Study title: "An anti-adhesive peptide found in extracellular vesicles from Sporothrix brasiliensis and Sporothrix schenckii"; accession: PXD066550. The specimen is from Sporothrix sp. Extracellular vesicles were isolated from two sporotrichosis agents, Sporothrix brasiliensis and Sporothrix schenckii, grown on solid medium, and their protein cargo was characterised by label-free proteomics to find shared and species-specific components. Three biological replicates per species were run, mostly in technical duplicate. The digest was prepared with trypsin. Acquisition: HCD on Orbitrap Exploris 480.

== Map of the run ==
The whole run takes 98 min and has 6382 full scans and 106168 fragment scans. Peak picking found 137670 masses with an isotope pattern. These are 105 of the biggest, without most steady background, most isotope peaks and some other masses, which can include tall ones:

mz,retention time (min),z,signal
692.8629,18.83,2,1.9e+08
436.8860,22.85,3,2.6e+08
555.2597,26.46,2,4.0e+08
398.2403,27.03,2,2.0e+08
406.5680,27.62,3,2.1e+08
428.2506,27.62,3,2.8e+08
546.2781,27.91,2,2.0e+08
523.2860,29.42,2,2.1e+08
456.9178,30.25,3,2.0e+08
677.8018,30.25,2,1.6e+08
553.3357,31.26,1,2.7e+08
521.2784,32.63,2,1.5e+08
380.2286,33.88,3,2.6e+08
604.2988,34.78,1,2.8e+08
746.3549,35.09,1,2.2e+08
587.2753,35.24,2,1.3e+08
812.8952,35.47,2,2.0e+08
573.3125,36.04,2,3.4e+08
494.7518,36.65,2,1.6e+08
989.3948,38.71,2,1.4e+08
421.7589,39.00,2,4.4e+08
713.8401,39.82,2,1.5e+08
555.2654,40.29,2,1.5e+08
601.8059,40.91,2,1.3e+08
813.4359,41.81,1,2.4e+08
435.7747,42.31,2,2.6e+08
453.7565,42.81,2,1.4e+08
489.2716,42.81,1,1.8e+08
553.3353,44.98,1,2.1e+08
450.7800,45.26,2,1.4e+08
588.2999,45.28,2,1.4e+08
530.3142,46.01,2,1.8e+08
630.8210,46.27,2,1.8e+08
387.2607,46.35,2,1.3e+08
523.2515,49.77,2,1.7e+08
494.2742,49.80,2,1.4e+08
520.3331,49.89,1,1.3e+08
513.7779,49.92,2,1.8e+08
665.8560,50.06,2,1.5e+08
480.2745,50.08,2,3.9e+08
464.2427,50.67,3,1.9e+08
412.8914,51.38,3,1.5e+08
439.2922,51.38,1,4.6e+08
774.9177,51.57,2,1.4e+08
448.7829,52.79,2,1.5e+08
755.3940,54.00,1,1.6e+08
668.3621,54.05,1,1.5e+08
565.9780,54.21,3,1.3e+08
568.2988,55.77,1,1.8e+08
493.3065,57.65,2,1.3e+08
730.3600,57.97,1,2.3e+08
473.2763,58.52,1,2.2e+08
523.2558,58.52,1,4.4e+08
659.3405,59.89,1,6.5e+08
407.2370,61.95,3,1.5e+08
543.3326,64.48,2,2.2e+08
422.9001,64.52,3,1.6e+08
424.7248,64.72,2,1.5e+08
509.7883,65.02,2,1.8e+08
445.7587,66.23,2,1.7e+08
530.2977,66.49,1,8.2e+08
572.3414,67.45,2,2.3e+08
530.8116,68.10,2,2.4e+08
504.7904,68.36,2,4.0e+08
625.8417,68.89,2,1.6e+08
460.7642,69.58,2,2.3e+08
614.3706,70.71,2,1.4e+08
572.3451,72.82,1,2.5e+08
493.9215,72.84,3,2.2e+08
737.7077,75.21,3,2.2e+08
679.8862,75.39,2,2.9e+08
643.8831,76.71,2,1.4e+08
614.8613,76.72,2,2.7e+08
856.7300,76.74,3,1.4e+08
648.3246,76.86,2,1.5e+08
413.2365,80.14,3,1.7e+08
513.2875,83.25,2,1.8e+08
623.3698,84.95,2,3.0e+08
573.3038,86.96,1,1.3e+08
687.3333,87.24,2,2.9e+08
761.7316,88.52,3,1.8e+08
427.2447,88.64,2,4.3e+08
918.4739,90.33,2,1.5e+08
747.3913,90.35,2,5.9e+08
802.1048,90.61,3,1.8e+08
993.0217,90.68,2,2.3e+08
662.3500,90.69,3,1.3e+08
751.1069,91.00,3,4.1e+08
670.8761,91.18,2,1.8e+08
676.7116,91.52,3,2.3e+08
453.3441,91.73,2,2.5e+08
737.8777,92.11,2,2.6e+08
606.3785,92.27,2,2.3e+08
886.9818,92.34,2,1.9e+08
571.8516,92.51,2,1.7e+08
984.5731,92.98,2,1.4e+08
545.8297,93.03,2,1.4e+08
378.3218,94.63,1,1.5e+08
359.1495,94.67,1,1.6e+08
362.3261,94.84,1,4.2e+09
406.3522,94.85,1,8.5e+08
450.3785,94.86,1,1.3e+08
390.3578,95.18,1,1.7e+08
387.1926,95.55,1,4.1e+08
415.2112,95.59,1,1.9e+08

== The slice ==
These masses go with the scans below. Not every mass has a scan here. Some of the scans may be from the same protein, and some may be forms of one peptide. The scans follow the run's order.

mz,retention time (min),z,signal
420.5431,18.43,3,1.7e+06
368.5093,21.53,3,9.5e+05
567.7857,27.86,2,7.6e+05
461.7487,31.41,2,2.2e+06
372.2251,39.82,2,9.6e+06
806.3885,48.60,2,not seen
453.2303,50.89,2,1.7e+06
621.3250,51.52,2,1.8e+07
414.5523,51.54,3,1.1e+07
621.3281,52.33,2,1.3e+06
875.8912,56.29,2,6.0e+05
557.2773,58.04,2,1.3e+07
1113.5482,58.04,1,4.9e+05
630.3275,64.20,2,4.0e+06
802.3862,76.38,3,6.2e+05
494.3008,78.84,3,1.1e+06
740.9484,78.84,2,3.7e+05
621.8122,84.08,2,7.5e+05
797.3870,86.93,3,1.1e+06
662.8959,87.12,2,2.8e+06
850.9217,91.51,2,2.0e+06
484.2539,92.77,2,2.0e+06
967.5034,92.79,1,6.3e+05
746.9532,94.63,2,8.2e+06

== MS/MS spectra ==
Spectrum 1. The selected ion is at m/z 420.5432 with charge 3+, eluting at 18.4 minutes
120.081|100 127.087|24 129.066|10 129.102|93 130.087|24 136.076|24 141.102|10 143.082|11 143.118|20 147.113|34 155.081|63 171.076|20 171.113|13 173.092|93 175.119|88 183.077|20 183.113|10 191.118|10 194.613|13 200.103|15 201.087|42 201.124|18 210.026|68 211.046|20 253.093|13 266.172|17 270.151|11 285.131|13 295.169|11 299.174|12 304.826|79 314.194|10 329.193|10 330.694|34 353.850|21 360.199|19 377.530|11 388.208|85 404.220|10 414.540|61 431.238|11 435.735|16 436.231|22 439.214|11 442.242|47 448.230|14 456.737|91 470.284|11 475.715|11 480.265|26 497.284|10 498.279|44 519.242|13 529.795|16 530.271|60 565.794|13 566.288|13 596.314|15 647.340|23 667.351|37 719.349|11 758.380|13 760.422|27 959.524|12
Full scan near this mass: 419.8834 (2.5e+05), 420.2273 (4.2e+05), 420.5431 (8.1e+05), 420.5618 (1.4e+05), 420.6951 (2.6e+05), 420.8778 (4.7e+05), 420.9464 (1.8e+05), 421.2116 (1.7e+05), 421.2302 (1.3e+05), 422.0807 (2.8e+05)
Peptide: EAFHDETVRR, secure
From: asparagine synthase (glutamine-hydrolyzing) (ASN1, A0ABP0C5L0, Sporothrix eucalyptigena)
Assigned peaks: 120.08 [imm. F], 173.09 [a2], 175.12 [y1], 183.08 [b2-18], 183.11 [TV-18 internal], 201.09 [b2], 201.12 [TV internal], 253.09 [HD internal], 266.17 [y4^2], 304.83 [y7^3], 314.19 [y2-17], 330.69 [y5^2], 353.85 [y8^3], 377.53 [y9^3], 388.21 [y6^2], 414.54 [p-18^3], 456.74 [y7^2], 530.27 [y8^2], 565.79 [y9^2], 758.38 [y6-17]

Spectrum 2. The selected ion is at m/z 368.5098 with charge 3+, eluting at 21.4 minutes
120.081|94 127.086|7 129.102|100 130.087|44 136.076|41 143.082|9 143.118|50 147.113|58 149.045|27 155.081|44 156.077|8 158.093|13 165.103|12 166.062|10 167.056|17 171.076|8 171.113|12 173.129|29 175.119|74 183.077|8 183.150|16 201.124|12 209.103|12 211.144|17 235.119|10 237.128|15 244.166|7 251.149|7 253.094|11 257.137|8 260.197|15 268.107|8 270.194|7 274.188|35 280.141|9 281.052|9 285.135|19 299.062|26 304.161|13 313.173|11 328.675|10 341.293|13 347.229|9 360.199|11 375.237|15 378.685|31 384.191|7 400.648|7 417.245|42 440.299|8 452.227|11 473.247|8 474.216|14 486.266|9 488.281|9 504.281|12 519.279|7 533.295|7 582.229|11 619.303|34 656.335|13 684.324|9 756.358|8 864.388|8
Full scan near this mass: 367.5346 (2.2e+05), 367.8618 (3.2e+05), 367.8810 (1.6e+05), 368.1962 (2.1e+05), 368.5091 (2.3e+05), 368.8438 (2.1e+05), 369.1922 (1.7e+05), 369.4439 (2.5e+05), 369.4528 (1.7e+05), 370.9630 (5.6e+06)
Relative to scan 1, the neutral mass is about 156.10 Da lighter. The peaks in common include scan 1's y1. Shifted by that mass, divided by the ion's charge: scan 1's y7^2 to 378.69 (y6^2 here), y8^2 to 452.23 (y7^2 here).
Peptide: EAFHDETVR, secure
From: asparagine synthase (glutamine-hydrolyzing) (ASN1, A0ABP0C5L0, Sporothrix eucalyptigena)
Assigned peaks: 120.08 [imm. F], 158.09 [y1-17], 175.12 [y1], 183.08 [b2-18], 274.19 [y2], 375.24 [y3], 378.69 [y6^2], 452.23 [y7^2], 486.27 [y4-18], 504.28 [y4], 582.23 [b5-18], 619.30 [y5], 756.36 [y6]

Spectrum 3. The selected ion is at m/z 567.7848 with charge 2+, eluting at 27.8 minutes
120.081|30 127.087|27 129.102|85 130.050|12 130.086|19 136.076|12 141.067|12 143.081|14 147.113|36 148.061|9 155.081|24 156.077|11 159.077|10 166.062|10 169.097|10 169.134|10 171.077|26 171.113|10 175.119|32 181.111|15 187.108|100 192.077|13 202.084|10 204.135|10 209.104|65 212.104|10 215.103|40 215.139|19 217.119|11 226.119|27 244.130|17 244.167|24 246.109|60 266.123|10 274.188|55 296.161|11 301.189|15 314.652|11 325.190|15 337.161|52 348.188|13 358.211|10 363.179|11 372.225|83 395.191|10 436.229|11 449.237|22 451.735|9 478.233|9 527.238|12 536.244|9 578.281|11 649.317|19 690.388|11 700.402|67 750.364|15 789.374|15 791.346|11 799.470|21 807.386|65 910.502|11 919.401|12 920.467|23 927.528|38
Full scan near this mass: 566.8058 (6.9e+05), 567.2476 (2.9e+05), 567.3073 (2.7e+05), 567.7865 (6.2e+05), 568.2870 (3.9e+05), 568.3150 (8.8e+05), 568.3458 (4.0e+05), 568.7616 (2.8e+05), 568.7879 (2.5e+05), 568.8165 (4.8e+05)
Peptide: DVIGTAETGSGK, secure
From: ATP-dependent rRNA helicase RRP3 (RRP3, A0ABP0CAC5, Sporothrix eucalyptigena)
Assigned peaks: 129.10 [y1-18], 130.09 [y1-17], 147.11 [y1], 187.11 [a2], 202.08 [GSG internal], 204.14 [y2], 215.10 [b2], 246.11 [TGS internal], 348.19 [y4], 395.19 [y9-18^2], 449.24 [y5], 451.74 [y10-18^2], 578.28 [y6], 649.32 [y7], 750.36 [y8], 789.37 [y9-18], 807.39 [y9], 920.47 [y10]

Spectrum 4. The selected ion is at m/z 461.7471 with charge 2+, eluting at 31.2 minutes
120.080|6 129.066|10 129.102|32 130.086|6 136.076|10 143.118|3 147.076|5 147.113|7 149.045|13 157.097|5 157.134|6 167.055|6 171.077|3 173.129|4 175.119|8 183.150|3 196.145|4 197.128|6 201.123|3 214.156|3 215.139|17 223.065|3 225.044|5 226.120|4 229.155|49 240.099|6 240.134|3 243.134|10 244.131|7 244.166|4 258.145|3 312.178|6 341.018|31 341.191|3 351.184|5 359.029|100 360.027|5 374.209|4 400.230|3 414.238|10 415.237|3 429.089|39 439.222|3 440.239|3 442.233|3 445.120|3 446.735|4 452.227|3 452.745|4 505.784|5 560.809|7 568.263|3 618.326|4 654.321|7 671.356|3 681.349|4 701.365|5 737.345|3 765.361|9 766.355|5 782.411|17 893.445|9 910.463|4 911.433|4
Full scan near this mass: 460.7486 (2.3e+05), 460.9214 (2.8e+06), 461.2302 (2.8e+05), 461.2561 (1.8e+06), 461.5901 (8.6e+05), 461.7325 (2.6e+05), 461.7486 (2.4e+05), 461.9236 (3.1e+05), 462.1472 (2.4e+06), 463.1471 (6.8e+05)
Peptide: QIIEYEK, favoured
From: Uncharacterized protein (SEUCBS140593_004848, A0ABP0BRQ2, Sporothrix eucalyptigena), if the peptide is right
Assigned peaks: 129.10 [y1-18], 130.09 [y1-17], 136.08 [imm. Y], 147.11 [y1], 214.16 [a2], 258.15 [y2-18], 439.22 [y3], 452.75 [p-18^2], 568.26 [y4], 681.35 [y5]

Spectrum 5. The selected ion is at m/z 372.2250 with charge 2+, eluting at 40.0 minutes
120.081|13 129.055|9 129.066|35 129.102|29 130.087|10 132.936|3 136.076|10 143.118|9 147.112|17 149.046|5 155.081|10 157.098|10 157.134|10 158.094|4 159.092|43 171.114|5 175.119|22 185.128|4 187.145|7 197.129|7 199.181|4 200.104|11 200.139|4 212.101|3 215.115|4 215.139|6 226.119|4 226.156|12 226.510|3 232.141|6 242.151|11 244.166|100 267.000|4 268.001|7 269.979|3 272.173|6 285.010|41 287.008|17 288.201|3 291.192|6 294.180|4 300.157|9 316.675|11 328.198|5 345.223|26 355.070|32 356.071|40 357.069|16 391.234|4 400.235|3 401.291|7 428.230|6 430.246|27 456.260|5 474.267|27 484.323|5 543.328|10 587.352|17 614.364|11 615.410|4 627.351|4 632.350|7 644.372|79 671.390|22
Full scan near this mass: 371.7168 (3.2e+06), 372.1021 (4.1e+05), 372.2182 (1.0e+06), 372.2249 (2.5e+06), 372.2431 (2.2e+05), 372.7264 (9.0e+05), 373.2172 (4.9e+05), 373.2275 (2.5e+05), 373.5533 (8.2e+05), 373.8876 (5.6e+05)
Peptide: VGLELGR, secure
From: ATP synthase subunit G atp20 (ATP20, A0ABP0E5D0, Sporothrix epigloea)
Assigned peaks: 129.10 [a2], 157.10 [b2], 158.09 [y1-17], 175.12 [y1], 215.12 [y2-17], 232.14 [y2], 294.18 [y5^2], 300.16 [GLE internal], 328.20 [y3-17], 345.22 [y3], 456.26 [y4-18], 474.27 [y4], 587.35 [y5], 627.35 [y6-17], 644.37 [y6]
Apparently also in the isolation window: AGALWPK [z=2] - 129.07 [b2], 147.11 [y1], 200.10 [b3], 244.17 [y2], 430.25 [y3], 543.33 [y4], 614.36 [y5], 671.39 [y6]

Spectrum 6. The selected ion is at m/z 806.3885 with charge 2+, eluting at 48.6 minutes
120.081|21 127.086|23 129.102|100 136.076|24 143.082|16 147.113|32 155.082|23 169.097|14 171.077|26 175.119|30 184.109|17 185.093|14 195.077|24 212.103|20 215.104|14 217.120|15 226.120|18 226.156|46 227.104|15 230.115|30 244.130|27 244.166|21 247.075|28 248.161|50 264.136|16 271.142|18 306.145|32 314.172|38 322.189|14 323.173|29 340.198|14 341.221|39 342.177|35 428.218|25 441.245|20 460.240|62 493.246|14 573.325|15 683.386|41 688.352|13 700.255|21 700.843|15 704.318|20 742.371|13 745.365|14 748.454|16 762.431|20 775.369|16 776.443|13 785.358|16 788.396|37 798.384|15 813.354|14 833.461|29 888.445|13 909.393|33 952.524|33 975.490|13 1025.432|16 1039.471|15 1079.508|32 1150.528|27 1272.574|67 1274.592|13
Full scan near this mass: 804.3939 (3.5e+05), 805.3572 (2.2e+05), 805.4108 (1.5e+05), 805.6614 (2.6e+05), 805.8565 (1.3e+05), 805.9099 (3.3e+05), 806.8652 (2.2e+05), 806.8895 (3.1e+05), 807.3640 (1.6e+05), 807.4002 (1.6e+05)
Peptide: NPKPEWGDDIPDTK, secure
From: asparagine synthase (glutamine-hydrolyzing) (ASN1, A0ABP0C5L0, Sporothrix eucalyptigena)
Assigned peaks: 129.10 [y1-18], 147.11 [y1], 184.11 [a2], 195.08 [b2-17], 212.10 [b2], 248.16 [y2], 322.19 [b3-18], 323.17 [b3-17], 340.20 [b3], 460.24 [y4], 573.33 [y5], 688.35 [y6], 700.26 [PEWGDD internal], 700.84 [y12^2], 1272.57 [y11]

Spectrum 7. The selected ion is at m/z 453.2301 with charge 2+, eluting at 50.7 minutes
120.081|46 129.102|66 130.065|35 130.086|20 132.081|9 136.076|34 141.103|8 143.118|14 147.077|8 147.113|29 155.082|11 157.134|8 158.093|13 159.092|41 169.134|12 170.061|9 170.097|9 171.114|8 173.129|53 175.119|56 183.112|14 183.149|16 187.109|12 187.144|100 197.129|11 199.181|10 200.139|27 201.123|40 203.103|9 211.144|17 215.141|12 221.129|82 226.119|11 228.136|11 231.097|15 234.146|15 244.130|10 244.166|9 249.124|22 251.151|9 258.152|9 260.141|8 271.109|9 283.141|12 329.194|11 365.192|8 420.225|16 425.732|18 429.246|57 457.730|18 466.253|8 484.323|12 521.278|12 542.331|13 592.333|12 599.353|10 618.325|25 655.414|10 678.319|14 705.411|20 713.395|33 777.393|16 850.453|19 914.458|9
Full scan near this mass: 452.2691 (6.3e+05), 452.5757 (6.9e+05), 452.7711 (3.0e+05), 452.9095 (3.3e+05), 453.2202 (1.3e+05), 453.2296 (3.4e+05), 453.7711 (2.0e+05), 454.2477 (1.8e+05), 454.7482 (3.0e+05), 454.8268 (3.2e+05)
Peptide: WTPTWSK, probable
From: asparagine synthase (glutamine-hydrolyzing) (ASN1, A0ABP0C5L0, Sporothrix eucalyptigena)
Assigned peaks: 129.10 [y1-18], 130.09 [y1-17], 147.11 [y1], 159.09 [imm. W], 234.15 [y2], 260.14 [a2], 420.23 [y3], 521.28 [y4], 618.33 [y5]

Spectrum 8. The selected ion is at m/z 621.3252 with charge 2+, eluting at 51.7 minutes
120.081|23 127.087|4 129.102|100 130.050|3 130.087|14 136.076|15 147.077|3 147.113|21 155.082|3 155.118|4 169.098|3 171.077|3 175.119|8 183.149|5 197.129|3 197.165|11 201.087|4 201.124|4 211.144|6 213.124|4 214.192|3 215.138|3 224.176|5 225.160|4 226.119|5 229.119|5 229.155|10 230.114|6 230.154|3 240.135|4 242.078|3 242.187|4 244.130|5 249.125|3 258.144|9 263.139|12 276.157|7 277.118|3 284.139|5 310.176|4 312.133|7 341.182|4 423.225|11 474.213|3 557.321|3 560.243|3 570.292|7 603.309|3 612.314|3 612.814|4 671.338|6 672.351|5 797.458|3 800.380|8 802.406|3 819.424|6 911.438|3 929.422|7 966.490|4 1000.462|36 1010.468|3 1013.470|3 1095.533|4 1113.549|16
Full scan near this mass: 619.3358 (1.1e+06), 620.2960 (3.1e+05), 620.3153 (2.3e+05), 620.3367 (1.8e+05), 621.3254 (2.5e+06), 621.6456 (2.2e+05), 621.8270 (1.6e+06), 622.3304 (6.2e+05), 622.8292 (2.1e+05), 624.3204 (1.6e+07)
Peptide: KLAEETFFEK, secure
From: Calnexin (SEUCBS140593_006970, A0ABP0C9B1, Sporothrix eucalyptigena)
Assigned peaks: 120.08 [imm. F], 129.10 [y1-18], 130.09 [y1-17], 147.11 [y1], 201.09 [AE internal], 214.19 [a2], 224.18 [b2-18], 225.16 [b2-17], 242.19 [b2], 249.13 [TF internal], 258.14 [y2-18], 276.16 [y2], 277.12 [FE internal], 423.23 [y3], 570.29 [y4], 612.31 [p-18^2], 612.81 [p-17^2], 671.34 [y5], 672.35 [b6], 800.38 [y6], 802.41 [b7-17], 819.42 [b7], 929.42 [y7], 966.49 [b8], 1000.46 [y8], 1095.53 [b9], 1113.55 [y9]

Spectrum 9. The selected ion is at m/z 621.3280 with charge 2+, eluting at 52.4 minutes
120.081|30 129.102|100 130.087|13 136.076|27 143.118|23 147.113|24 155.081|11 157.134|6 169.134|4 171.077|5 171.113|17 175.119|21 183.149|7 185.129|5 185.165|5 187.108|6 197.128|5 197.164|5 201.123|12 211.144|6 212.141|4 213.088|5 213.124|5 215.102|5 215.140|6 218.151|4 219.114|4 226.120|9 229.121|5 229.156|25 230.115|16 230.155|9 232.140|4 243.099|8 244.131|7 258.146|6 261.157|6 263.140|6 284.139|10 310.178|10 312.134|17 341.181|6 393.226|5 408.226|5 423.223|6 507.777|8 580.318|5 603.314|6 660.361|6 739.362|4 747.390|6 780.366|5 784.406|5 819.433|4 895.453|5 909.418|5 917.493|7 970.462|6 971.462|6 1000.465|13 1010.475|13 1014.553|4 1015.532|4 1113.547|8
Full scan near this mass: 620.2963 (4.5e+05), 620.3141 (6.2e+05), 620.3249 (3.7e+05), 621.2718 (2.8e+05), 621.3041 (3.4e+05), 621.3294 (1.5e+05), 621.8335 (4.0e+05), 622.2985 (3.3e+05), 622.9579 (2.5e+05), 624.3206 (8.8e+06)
The same precursor as scan 8. Shared peaks include that scan's b7, y1, y3, y8 and y9.
Peptide: KLAEETFFEK, probable
From: Calnexin (SEUCBS140593_006970, A0ABP0C9B1, Sporothrix eucalyptigena)
Assigned peaks: 120.08 [imm. F], 129.10 [y1-18], 130.09 [y1-17], 147.11 [y1], 258.15 [y2-18], 423.22 [y3], 819.43 [b7], 1000.47 [y8], 1113.55 [y9]

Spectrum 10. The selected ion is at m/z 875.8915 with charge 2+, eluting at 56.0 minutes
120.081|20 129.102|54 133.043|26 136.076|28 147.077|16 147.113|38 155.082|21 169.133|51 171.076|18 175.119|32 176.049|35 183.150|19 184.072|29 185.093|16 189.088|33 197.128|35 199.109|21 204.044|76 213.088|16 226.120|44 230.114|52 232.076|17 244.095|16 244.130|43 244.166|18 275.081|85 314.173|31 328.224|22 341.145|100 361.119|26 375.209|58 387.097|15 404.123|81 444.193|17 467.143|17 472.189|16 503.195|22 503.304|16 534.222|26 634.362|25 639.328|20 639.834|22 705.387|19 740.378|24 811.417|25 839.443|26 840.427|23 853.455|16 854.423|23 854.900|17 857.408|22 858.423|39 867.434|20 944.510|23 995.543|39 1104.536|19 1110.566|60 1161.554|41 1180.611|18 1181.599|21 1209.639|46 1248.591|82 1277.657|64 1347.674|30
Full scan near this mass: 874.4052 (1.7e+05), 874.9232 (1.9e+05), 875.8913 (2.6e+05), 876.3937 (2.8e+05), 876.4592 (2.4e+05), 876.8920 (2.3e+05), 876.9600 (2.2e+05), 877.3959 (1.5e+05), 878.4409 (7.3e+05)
Peptide: (carb)-C(cam)AEVSGC(cam)GPWTKPMK, probable
From: Calnexin (SEUCBS140593_006970, A0ABP0C9B1, Sporothrix eucalyptigena)
Assigned peaks: 129.10 [y1-18], 133.04 [imm. C(cam)], 147.11 [y1], 176.05 [a1], 204.04 [b1], 226.12 [VSG-18 internal], 244.13 [VSG internal], 275.08 [b2], 375.21 [y3], 404.12 [b3], 503.20 [b4], 503.30 [y4], 944.51 [y8], 1104.54 [y9], 1161.55 [y10], 1248.59 [y11], 1347.67 [y12]

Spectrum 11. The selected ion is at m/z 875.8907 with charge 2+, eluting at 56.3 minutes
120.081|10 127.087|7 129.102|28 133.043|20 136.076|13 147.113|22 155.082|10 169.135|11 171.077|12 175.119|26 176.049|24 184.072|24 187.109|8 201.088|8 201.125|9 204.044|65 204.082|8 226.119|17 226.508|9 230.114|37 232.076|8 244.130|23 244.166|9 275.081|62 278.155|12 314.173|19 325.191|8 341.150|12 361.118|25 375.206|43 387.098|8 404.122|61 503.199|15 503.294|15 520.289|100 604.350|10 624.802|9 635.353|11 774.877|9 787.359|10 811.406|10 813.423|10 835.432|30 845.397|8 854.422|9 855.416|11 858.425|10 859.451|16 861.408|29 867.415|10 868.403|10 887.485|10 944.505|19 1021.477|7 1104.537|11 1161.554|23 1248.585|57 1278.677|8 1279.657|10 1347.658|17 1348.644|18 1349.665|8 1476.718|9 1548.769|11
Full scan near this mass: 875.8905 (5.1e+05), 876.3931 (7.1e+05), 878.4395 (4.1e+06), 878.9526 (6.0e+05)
Same precursor as scan 10 and at about the same time. Shared peaks include that scan's y1, y3, y4, y8, y9, y10, y11 and y12.
Peptide: (carb)-C(cam)AEVSGC(cam)GPWTKPMK, probable
From: Calnexin (SEUCBS140593_006970, A0ABP0C9B1, Sporothrix eucalyptigena)
Assigned peaks: 127.09 [GP-28 internal], 129.10 [y1-18], 133.04 [imm. C(cam)], 147.11 [y1], 155.08 [GP internal], 176.05 [a1], 187.11 [VS internal], 201.09 [AE internal], 204.04 [b1], 226.12 [VSG-18 internal], 244.13 [VSG internal], 275.08 [b2], 278.16 [y2], 375.21 [y3], 404.12 [b3], 503.20 [b4], 503.29 [y4], 604.35 [y5], 624.80 [y11^2], 887.49 [y7], 944.51 [y8], 1104.54 [y9], 1161.55 [y10], 1248.59 [y11], 1347.66 [y12], 1476.72 [y13]

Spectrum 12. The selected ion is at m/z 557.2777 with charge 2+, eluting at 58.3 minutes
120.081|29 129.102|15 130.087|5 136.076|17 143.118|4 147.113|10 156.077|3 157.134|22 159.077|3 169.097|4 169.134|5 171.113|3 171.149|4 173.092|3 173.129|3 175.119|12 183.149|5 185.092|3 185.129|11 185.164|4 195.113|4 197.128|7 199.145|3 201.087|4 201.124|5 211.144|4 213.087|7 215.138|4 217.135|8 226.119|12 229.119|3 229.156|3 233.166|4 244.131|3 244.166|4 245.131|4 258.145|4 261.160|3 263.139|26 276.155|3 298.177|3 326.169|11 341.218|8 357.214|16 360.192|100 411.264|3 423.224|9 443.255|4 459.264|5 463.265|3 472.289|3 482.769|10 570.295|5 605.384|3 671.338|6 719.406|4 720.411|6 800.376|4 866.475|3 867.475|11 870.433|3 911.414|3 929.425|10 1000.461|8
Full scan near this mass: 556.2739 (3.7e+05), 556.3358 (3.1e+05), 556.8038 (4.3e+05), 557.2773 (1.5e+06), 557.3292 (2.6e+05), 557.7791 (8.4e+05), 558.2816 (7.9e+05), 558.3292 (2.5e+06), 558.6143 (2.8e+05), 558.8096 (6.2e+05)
Compared with scan 8, this peptide measures about 128.10 Da lighter. Shared peaks include scan 8's y1, y2, y3, y4, y5, y6, y7 and y8.
Peptide: LAEETFFEK, secure
From: Calnexin (SEUCBS140593_006970, A0ABP0C9B1, Sporothrix eucalyptigena)
Assigned peaks: 120.08 [imm. F], 129.10 [y1-18], 130.09 [y1-17], 147.11 [y1], 157.13 [a2], 185.13 [b2], 258.15 [y2-18], 276.16 [y2], 423.22 [y3], 570.30 [y4], 671.34 [y5], 800.38 [y6], 911.41 [y7-18], 929.43 [y7], 1000.46 [y8]

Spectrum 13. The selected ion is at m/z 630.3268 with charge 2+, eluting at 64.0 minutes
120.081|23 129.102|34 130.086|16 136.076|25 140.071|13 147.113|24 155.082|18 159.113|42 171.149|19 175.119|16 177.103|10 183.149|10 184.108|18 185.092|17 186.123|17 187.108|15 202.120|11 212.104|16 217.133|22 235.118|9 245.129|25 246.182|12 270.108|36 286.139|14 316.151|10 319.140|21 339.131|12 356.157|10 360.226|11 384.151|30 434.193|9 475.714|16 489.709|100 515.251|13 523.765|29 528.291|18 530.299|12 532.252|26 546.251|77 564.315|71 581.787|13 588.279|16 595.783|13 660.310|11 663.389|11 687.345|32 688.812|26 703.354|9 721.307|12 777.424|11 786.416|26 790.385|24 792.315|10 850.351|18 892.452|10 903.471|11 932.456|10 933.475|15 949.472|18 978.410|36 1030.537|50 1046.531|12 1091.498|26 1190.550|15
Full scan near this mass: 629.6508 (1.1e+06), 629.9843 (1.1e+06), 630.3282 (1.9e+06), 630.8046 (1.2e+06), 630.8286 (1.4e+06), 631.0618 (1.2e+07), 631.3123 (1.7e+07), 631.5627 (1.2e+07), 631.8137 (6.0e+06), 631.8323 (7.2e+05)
Peptide: QTPFVVYYSR, secure
From: ATP synthase subunit G atp20 (ATP20, A0ABP0E5D0, Sporothrix epigloea)
Assigned peaks: 120.08 [imm. F], 136.08 [imm. Y], 175.12 [y1], 202.12 [a2], 212.10 [b2-18], 588.28 [y4], 687.35 [y5], 786.42 [y6], 933.48 [y7], 1030.54 [y8]
Apparently also in the isolation window: SVEMHHEQLVEGVPGDNVGFNVK [z=4] - 147.11 [y1], 187.11 [b2], 246.18 [y2], 316.15 [b3], 360.23 [y3], 564.32 [y5], 721.31 [b6], 777.42 [y7], 850.35 [b7], 892.45 [y8], 949.47 [y9], 978.41 [b8], 1046.53 [y10], 1091.50 [b9]

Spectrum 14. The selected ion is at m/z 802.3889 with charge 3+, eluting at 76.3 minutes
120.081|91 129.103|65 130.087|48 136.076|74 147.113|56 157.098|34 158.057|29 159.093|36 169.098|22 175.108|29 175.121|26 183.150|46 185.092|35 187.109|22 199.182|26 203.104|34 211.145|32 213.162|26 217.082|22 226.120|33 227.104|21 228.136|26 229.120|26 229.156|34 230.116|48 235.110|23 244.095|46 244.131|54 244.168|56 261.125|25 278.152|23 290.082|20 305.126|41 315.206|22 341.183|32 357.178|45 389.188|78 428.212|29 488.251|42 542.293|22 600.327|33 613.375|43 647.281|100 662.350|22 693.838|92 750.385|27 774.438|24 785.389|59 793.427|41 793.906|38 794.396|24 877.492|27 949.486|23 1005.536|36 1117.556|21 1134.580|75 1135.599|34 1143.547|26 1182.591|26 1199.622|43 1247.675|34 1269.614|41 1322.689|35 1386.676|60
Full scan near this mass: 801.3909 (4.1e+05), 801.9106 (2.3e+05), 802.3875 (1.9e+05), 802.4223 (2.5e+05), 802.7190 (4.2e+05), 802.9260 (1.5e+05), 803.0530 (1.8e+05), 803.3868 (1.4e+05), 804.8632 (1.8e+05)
Peptide: TTSDC(cam)EVIIPLYM(ox)EHGIDAPK, probable
From: asparagine synthase (glutamine-hydrolyzing) (ASN1, A0ABP0C5L0, Sporothrix eucalyptigena)
Assigned peaks: 129.10 [y1-18], 130.09 [y1-17], 136.08 [imm. Y], 147.11 [y1], 175.11 [a2], 185.09 [b2-18], 203.10 [b2], 244.17 [y2], 315.21 [y3], 357.18 [GIDA internal], 600.33 [y6], 693.84 [y12^2], 750.39 [y13^2], 1143.55 [y20-18^2], 1322.69 [y12-64], 1386.68 [y12]

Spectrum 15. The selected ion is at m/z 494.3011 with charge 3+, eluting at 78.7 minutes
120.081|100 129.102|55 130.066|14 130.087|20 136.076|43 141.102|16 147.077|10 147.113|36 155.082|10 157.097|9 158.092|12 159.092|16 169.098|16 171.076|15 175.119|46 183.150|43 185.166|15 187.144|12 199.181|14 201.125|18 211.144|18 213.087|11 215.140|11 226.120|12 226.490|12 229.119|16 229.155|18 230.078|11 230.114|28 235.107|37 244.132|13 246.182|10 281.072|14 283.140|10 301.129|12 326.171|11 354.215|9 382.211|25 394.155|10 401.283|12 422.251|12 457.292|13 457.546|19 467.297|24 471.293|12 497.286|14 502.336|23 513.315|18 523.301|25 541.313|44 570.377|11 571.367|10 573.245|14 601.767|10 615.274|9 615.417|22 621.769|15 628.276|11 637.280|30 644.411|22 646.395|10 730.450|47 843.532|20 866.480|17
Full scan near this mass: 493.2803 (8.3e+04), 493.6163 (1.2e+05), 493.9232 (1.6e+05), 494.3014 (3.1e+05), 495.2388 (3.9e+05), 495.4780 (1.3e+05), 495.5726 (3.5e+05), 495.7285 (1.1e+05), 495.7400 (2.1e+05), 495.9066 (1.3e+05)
Peptide: RVPSTPLDLTLIR, secure
From: asparagine synthase (glutamine-hydrolyzing) (ASN1, A0ABP0C5L0, Sporothrix eucalyptigena)
Assigned peaks: 120.08 [b2-17^2], 158.09 [y1-17], 175.12 [y1], 326.17 [PLD internal], 401.28 [y3], 422.25 [b4-18], 502.34 [y4], 513.32 [a5], 523.30 [b5-18], 541.31 [b5], 615.42 [y5], 730.45 [y6], 843.53 [y7], 866.48 [b8]

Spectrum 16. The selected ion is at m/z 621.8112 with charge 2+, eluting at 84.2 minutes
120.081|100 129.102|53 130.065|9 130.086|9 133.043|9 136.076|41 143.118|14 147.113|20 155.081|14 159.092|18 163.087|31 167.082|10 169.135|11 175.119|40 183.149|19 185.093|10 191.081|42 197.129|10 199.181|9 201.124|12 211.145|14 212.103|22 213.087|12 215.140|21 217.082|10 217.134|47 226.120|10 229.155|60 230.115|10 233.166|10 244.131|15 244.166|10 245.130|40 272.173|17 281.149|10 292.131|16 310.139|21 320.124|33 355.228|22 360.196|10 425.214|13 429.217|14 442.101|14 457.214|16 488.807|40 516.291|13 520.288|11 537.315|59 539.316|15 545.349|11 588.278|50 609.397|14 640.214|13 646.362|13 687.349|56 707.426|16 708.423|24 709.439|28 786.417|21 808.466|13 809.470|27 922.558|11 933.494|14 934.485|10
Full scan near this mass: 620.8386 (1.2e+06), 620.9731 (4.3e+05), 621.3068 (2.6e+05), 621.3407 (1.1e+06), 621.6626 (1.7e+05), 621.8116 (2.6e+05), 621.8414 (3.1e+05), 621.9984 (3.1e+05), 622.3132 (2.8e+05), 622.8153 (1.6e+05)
Against scan 13, this peptide measures about 17.03 Da lighter. The peaks in common include scan 13's y1, y4, y5, y6 and y7.
Peptide: (pyro)-QTPFVVYYSR, secure
From: ATP synthase subunit G atp20 (ATP20, A0ABP0E5D0, Sporothrix epigloea)
Assigned peaks: 120.08 [imm. F], 136.08 [imm. Y], 175.12 [y1], 185.09 [a2], 213.09 [b2], 292.13 [b3-18], 310.14 [b3], 425.21 [y3], 429.22 [a4], 457.21 [b4], 588.28 [y4], 687.35 [y5], 786.42 [y6], 933.49 [y7]

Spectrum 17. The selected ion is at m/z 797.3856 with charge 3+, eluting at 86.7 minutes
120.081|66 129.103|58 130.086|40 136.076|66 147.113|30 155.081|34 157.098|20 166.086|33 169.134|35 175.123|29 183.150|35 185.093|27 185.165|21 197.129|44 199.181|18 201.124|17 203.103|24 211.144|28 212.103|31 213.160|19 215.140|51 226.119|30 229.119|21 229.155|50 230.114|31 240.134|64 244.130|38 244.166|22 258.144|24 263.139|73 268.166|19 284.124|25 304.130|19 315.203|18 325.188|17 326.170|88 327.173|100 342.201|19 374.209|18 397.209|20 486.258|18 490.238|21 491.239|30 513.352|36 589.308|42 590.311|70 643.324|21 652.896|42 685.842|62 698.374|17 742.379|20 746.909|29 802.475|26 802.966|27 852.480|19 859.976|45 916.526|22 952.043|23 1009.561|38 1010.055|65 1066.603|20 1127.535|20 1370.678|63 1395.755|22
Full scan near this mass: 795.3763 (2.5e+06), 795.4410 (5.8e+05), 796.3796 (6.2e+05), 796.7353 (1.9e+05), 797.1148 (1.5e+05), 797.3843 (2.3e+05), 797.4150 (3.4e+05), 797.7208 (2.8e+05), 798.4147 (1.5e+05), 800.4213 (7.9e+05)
Peptide: TTSDC(cam)EVIIPLYMEHGIDAPK isolated at M+1, probable
From: asparagine synthase (glutamine-hydrolyzing) (ASN1, A0ABP0C5L0, Sporothrix eucalyptigena)
Assigned peaks: 129.10 [y1-18], 130.09 [y1-17], 136.08 [imm. Y], 147.11 [y1], 185.09 [b2-18], 203.10 [b2], 244.17 [y2], 315.20 [y3], 490.24 [y9-18^2], 685.84 [y12^2], 742.38 [y13^2], 1370.68 [y12]

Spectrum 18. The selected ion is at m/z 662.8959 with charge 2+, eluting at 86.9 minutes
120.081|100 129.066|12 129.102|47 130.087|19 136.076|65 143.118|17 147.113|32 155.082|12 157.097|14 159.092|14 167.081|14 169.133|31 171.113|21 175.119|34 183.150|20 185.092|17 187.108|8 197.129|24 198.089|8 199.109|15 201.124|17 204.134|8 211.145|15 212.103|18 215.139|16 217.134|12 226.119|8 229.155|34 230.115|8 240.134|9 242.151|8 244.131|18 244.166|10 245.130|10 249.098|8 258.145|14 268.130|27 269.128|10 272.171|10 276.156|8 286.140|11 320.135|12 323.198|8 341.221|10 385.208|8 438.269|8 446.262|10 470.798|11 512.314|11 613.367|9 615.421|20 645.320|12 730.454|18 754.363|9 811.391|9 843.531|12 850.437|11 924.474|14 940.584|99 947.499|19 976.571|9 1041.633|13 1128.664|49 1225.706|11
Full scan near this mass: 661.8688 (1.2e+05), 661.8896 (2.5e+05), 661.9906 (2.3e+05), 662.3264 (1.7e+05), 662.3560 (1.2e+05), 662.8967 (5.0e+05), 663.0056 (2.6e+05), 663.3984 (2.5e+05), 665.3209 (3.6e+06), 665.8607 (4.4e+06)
Compared with scan 15, the neutral mass is about 156.10 Da lighter. The peaks in common include that scan's y1, y5, y6 and y7. Shifted by that mass: scan 15's b5 to 385.21 (b4 here).
Peptide: VPSTPLDLTLIR, secure
From: asparagine synthase (glutamine-hydrolyzing) (ASN1, A0ABP0C5L0, Sporothrix eucalyptigena)
Assigned peaks: 169.13 [a2], 175.12 [y1], 197.13 [b2], 268.13 [PST-18 internal], 286.14 [PST internal], 385.21 [b4], 470.80 [y8^2], 512.31 [y9-18^2], 613.37 [y11^2], 615.42 [y5], 730.45 [y6], 843.53 [y7], 940.58 [y8], 1041.63 [y9], 1128.66 [y10], 1225.71 [y11]

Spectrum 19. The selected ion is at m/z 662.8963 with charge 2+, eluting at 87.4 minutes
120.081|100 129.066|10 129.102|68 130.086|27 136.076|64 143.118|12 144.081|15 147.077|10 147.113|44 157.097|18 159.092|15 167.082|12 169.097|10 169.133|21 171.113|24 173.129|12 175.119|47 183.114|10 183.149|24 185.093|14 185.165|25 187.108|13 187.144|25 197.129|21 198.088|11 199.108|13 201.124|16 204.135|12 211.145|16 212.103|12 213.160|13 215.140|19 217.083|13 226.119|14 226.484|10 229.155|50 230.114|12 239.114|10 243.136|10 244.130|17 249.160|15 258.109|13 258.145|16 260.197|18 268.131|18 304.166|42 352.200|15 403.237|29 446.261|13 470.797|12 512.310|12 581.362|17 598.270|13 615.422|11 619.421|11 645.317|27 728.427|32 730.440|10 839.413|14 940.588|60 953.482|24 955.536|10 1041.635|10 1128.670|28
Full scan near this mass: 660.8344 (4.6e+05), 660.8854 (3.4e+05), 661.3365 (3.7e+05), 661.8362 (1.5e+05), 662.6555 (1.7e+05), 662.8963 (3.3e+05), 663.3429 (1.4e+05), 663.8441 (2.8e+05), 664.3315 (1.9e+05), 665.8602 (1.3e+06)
Same precursor as scan 18. Shared peaks include that scan's b2, y1, y5, y6, y8, y8^2, y9 and y10.
Peptide: VPSTPLDLTLIR, secure
From: asparagine synthase (glutamine-hydrolyzing) (ASN1, A0ABP0C5L0, Sporothrix eucalyptigena)
Assigned peaks: 169.13 [a2], 175.12 [y1], 197.13 [b2], 470.80 [y8^2], 512.31 [y9-18^2], 615.42 [y5], 730.44 [y6], 940.59 [y8], 1041.64 [y9], 1128.67 [y10]

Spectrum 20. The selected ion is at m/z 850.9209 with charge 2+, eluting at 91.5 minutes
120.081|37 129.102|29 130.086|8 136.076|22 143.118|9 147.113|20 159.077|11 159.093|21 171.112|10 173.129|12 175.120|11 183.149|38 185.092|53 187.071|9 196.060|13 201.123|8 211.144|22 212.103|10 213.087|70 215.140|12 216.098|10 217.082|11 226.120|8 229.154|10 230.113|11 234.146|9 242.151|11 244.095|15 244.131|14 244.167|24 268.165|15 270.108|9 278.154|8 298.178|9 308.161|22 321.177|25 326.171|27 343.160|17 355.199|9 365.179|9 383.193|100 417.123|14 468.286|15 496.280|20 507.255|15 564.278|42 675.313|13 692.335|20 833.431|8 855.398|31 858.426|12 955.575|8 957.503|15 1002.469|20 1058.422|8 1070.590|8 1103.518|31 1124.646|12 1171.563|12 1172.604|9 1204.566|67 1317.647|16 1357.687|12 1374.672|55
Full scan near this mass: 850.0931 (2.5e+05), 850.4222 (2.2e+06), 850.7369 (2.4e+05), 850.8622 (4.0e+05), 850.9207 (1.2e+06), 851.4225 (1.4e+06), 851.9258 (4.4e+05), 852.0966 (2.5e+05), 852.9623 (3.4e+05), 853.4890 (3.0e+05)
Peptide: DPIGITTFYQGWSSK isolated at M+1, secure
From: asparagine synthase (glutamine-hydrolyzing) (ASN1, A0ABP0C5L0, Sporothrix eucalyptigena)
Assigned peaks: 120.08 [imm. F], 129.10 [y1-18], 130.09 [y1-17], 136.08 [imm. Y], 143.12 [IG-28 internal], 147.11 [y1], 159.09 [imm. W], 171.11 [IG internal], 183.15 [PI-28 internal], 185.09 [a2], 211.14 [PI internal], 213.09 [b2], 215.14 [IT internal], 234.15 [y2], 268.17 [PIG internal], 298.18 [a3], 308.16 [b3-18], 321.18 [y3], 326.17 [b3], 355.20 [a4], 365.18 [b4-18], 383.19 [b4], 496.28 [b5], 507.26 [y4], 564.28 [y5], 675.31 [y6-17], 692.34 [y6], 855.40 [y7], 1002.47 [y8], 1103.52 [y9], 1204.57 [y10], 1317.65 [y11], 1374.67 [y12]

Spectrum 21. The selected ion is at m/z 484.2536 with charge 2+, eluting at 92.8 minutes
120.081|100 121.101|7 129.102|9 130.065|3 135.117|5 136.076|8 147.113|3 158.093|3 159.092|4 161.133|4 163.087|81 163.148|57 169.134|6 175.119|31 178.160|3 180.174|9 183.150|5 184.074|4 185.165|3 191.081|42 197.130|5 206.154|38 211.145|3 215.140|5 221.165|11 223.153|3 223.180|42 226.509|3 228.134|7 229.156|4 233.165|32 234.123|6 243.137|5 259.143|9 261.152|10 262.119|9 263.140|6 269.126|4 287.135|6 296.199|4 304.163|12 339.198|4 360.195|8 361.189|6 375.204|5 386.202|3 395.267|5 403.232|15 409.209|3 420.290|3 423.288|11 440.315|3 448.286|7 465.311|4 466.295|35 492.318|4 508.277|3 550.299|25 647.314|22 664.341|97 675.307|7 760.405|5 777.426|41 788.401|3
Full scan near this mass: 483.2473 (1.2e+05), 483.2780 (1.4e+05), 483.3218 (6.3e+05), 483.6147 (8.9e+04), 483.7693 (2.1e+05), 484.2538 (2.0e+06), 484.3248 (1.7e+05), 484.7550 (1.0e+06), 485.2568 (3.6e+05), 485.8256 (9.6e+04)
Peptide: (carb)-FINFVER, probable
From: ATP synthase subunit G atp20 (ATP20, A0ABP0E5D0, Sporothrix epigloea)
Assigned peaks: 120.08 [imm. F], 158.09 [y1-17], 163.09 [a1], 175.12 [y1], 191.08 [b1], 228.13 [IN internal], 234.12 [NF-28 internal], 262.12 [NF internal], 287.14 [y2-17], 304.16 [b2], 361.19 [NFV internal], 375.20 [INF internal], 386.20 [y3-17], 403.23 [y3], 550.30 [y4], 647.31 [b5-17], 664.34 [b5], 760.41 [y6-17], 777.43 [y6]

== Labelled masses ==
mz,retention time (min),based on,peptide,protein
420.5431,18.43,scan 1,EAFHDETVRR,ASN1
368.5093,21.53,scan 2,EAFHDETVR,ASN1
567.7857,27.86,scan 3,DVIGTAETGSGK,RRP3
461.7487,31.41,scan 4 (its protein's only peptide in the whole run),QIIEYEK (uncertain),"Uncharacterized protein (A0ABP0BRQ2), if the peptide is right (rests on one peptide)"
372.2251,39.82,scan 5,VGLELGR,ATP20
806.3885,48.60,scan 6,NPKPEWGDDIPDTK,ASN1
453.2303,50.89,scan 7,WTPTWSK,ASN1
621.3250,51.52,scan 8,KLAEETFFEK,Calnexin (A0ABP0C9B1)
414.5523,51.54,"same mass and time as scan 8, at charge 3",KLAEETFFEK,Calnexin (A0ABP0C9B1)
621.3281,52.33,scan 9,KLAEETFFEK,Calnexin (A0ABP0C9B1)
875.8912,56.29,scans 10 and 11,(carb)-C(cam)AEVSGC(cam)GPWTKPMK,Calnexin (A0ABP0C9B1)
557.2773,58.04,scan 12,LAEETFFEK,Calnexin (A0ABP0C9B1)
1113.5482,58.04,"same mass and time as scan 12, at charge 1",LAEETFFEK,Calnexin (A0ABP0C9B1)
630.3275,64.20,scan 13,QTPFVVYYSR,ATP20
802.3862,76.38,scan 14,TTSDC(cam)EVIIPLYM(ox)EHGIDAPK,ASN1
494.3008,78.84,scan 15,RVPSTPLDLTLIR,ASN1
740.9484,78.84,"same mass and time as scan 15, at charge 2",RVPSTPLDLTLIR,ASN1
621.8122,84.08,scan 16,(pyro)-QTPFVVYYSR,ATP20
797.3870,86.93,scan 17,TTSDC(cam)EVIIPLYMEHGIDAPK isolated at M+1,ASN1
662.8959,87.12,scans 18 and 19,VPSTPLDLTLIR,ASN1
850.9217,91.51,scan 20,DPIGITTFYQGWSSK isolated at M+1,ASN1
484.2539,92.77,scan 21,(carb)-FINFVER,ATP20
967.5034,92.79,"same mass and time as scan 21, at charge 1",(carb)-FINFVER,ATP20
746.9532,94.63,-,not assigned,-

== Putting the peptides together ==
- Scans 1, 2, 6, 7, 14, 15, 17, 18, 19 and 20: 8 peptides of asparagine synthase (glutamine-hydrolyzing) (ASN1, A0ABP0C5L0, Sporothrix eucalyptigena). These scans cover residues 95-115, 138-152, 202-214, 405-414, 525-538 and 562-568 of its 589 residues.
- Scans 5, 13, 16 and 21: 3 peptides of ATP synthase subunit G atp20 (ATP20, A0ABP0E5D0, Sporothrix epigloea). These scans cover residues 96-119 of its 208 residues.
- Scans 8, 9, 10, 11 and 12: 3 peptides of Calnexin (SEUCBS140593_006970, A0ABP0C9B1, Sporothrix eucalyptigena). These scans cover residues 342-356 and 431-440 of its 568 residues.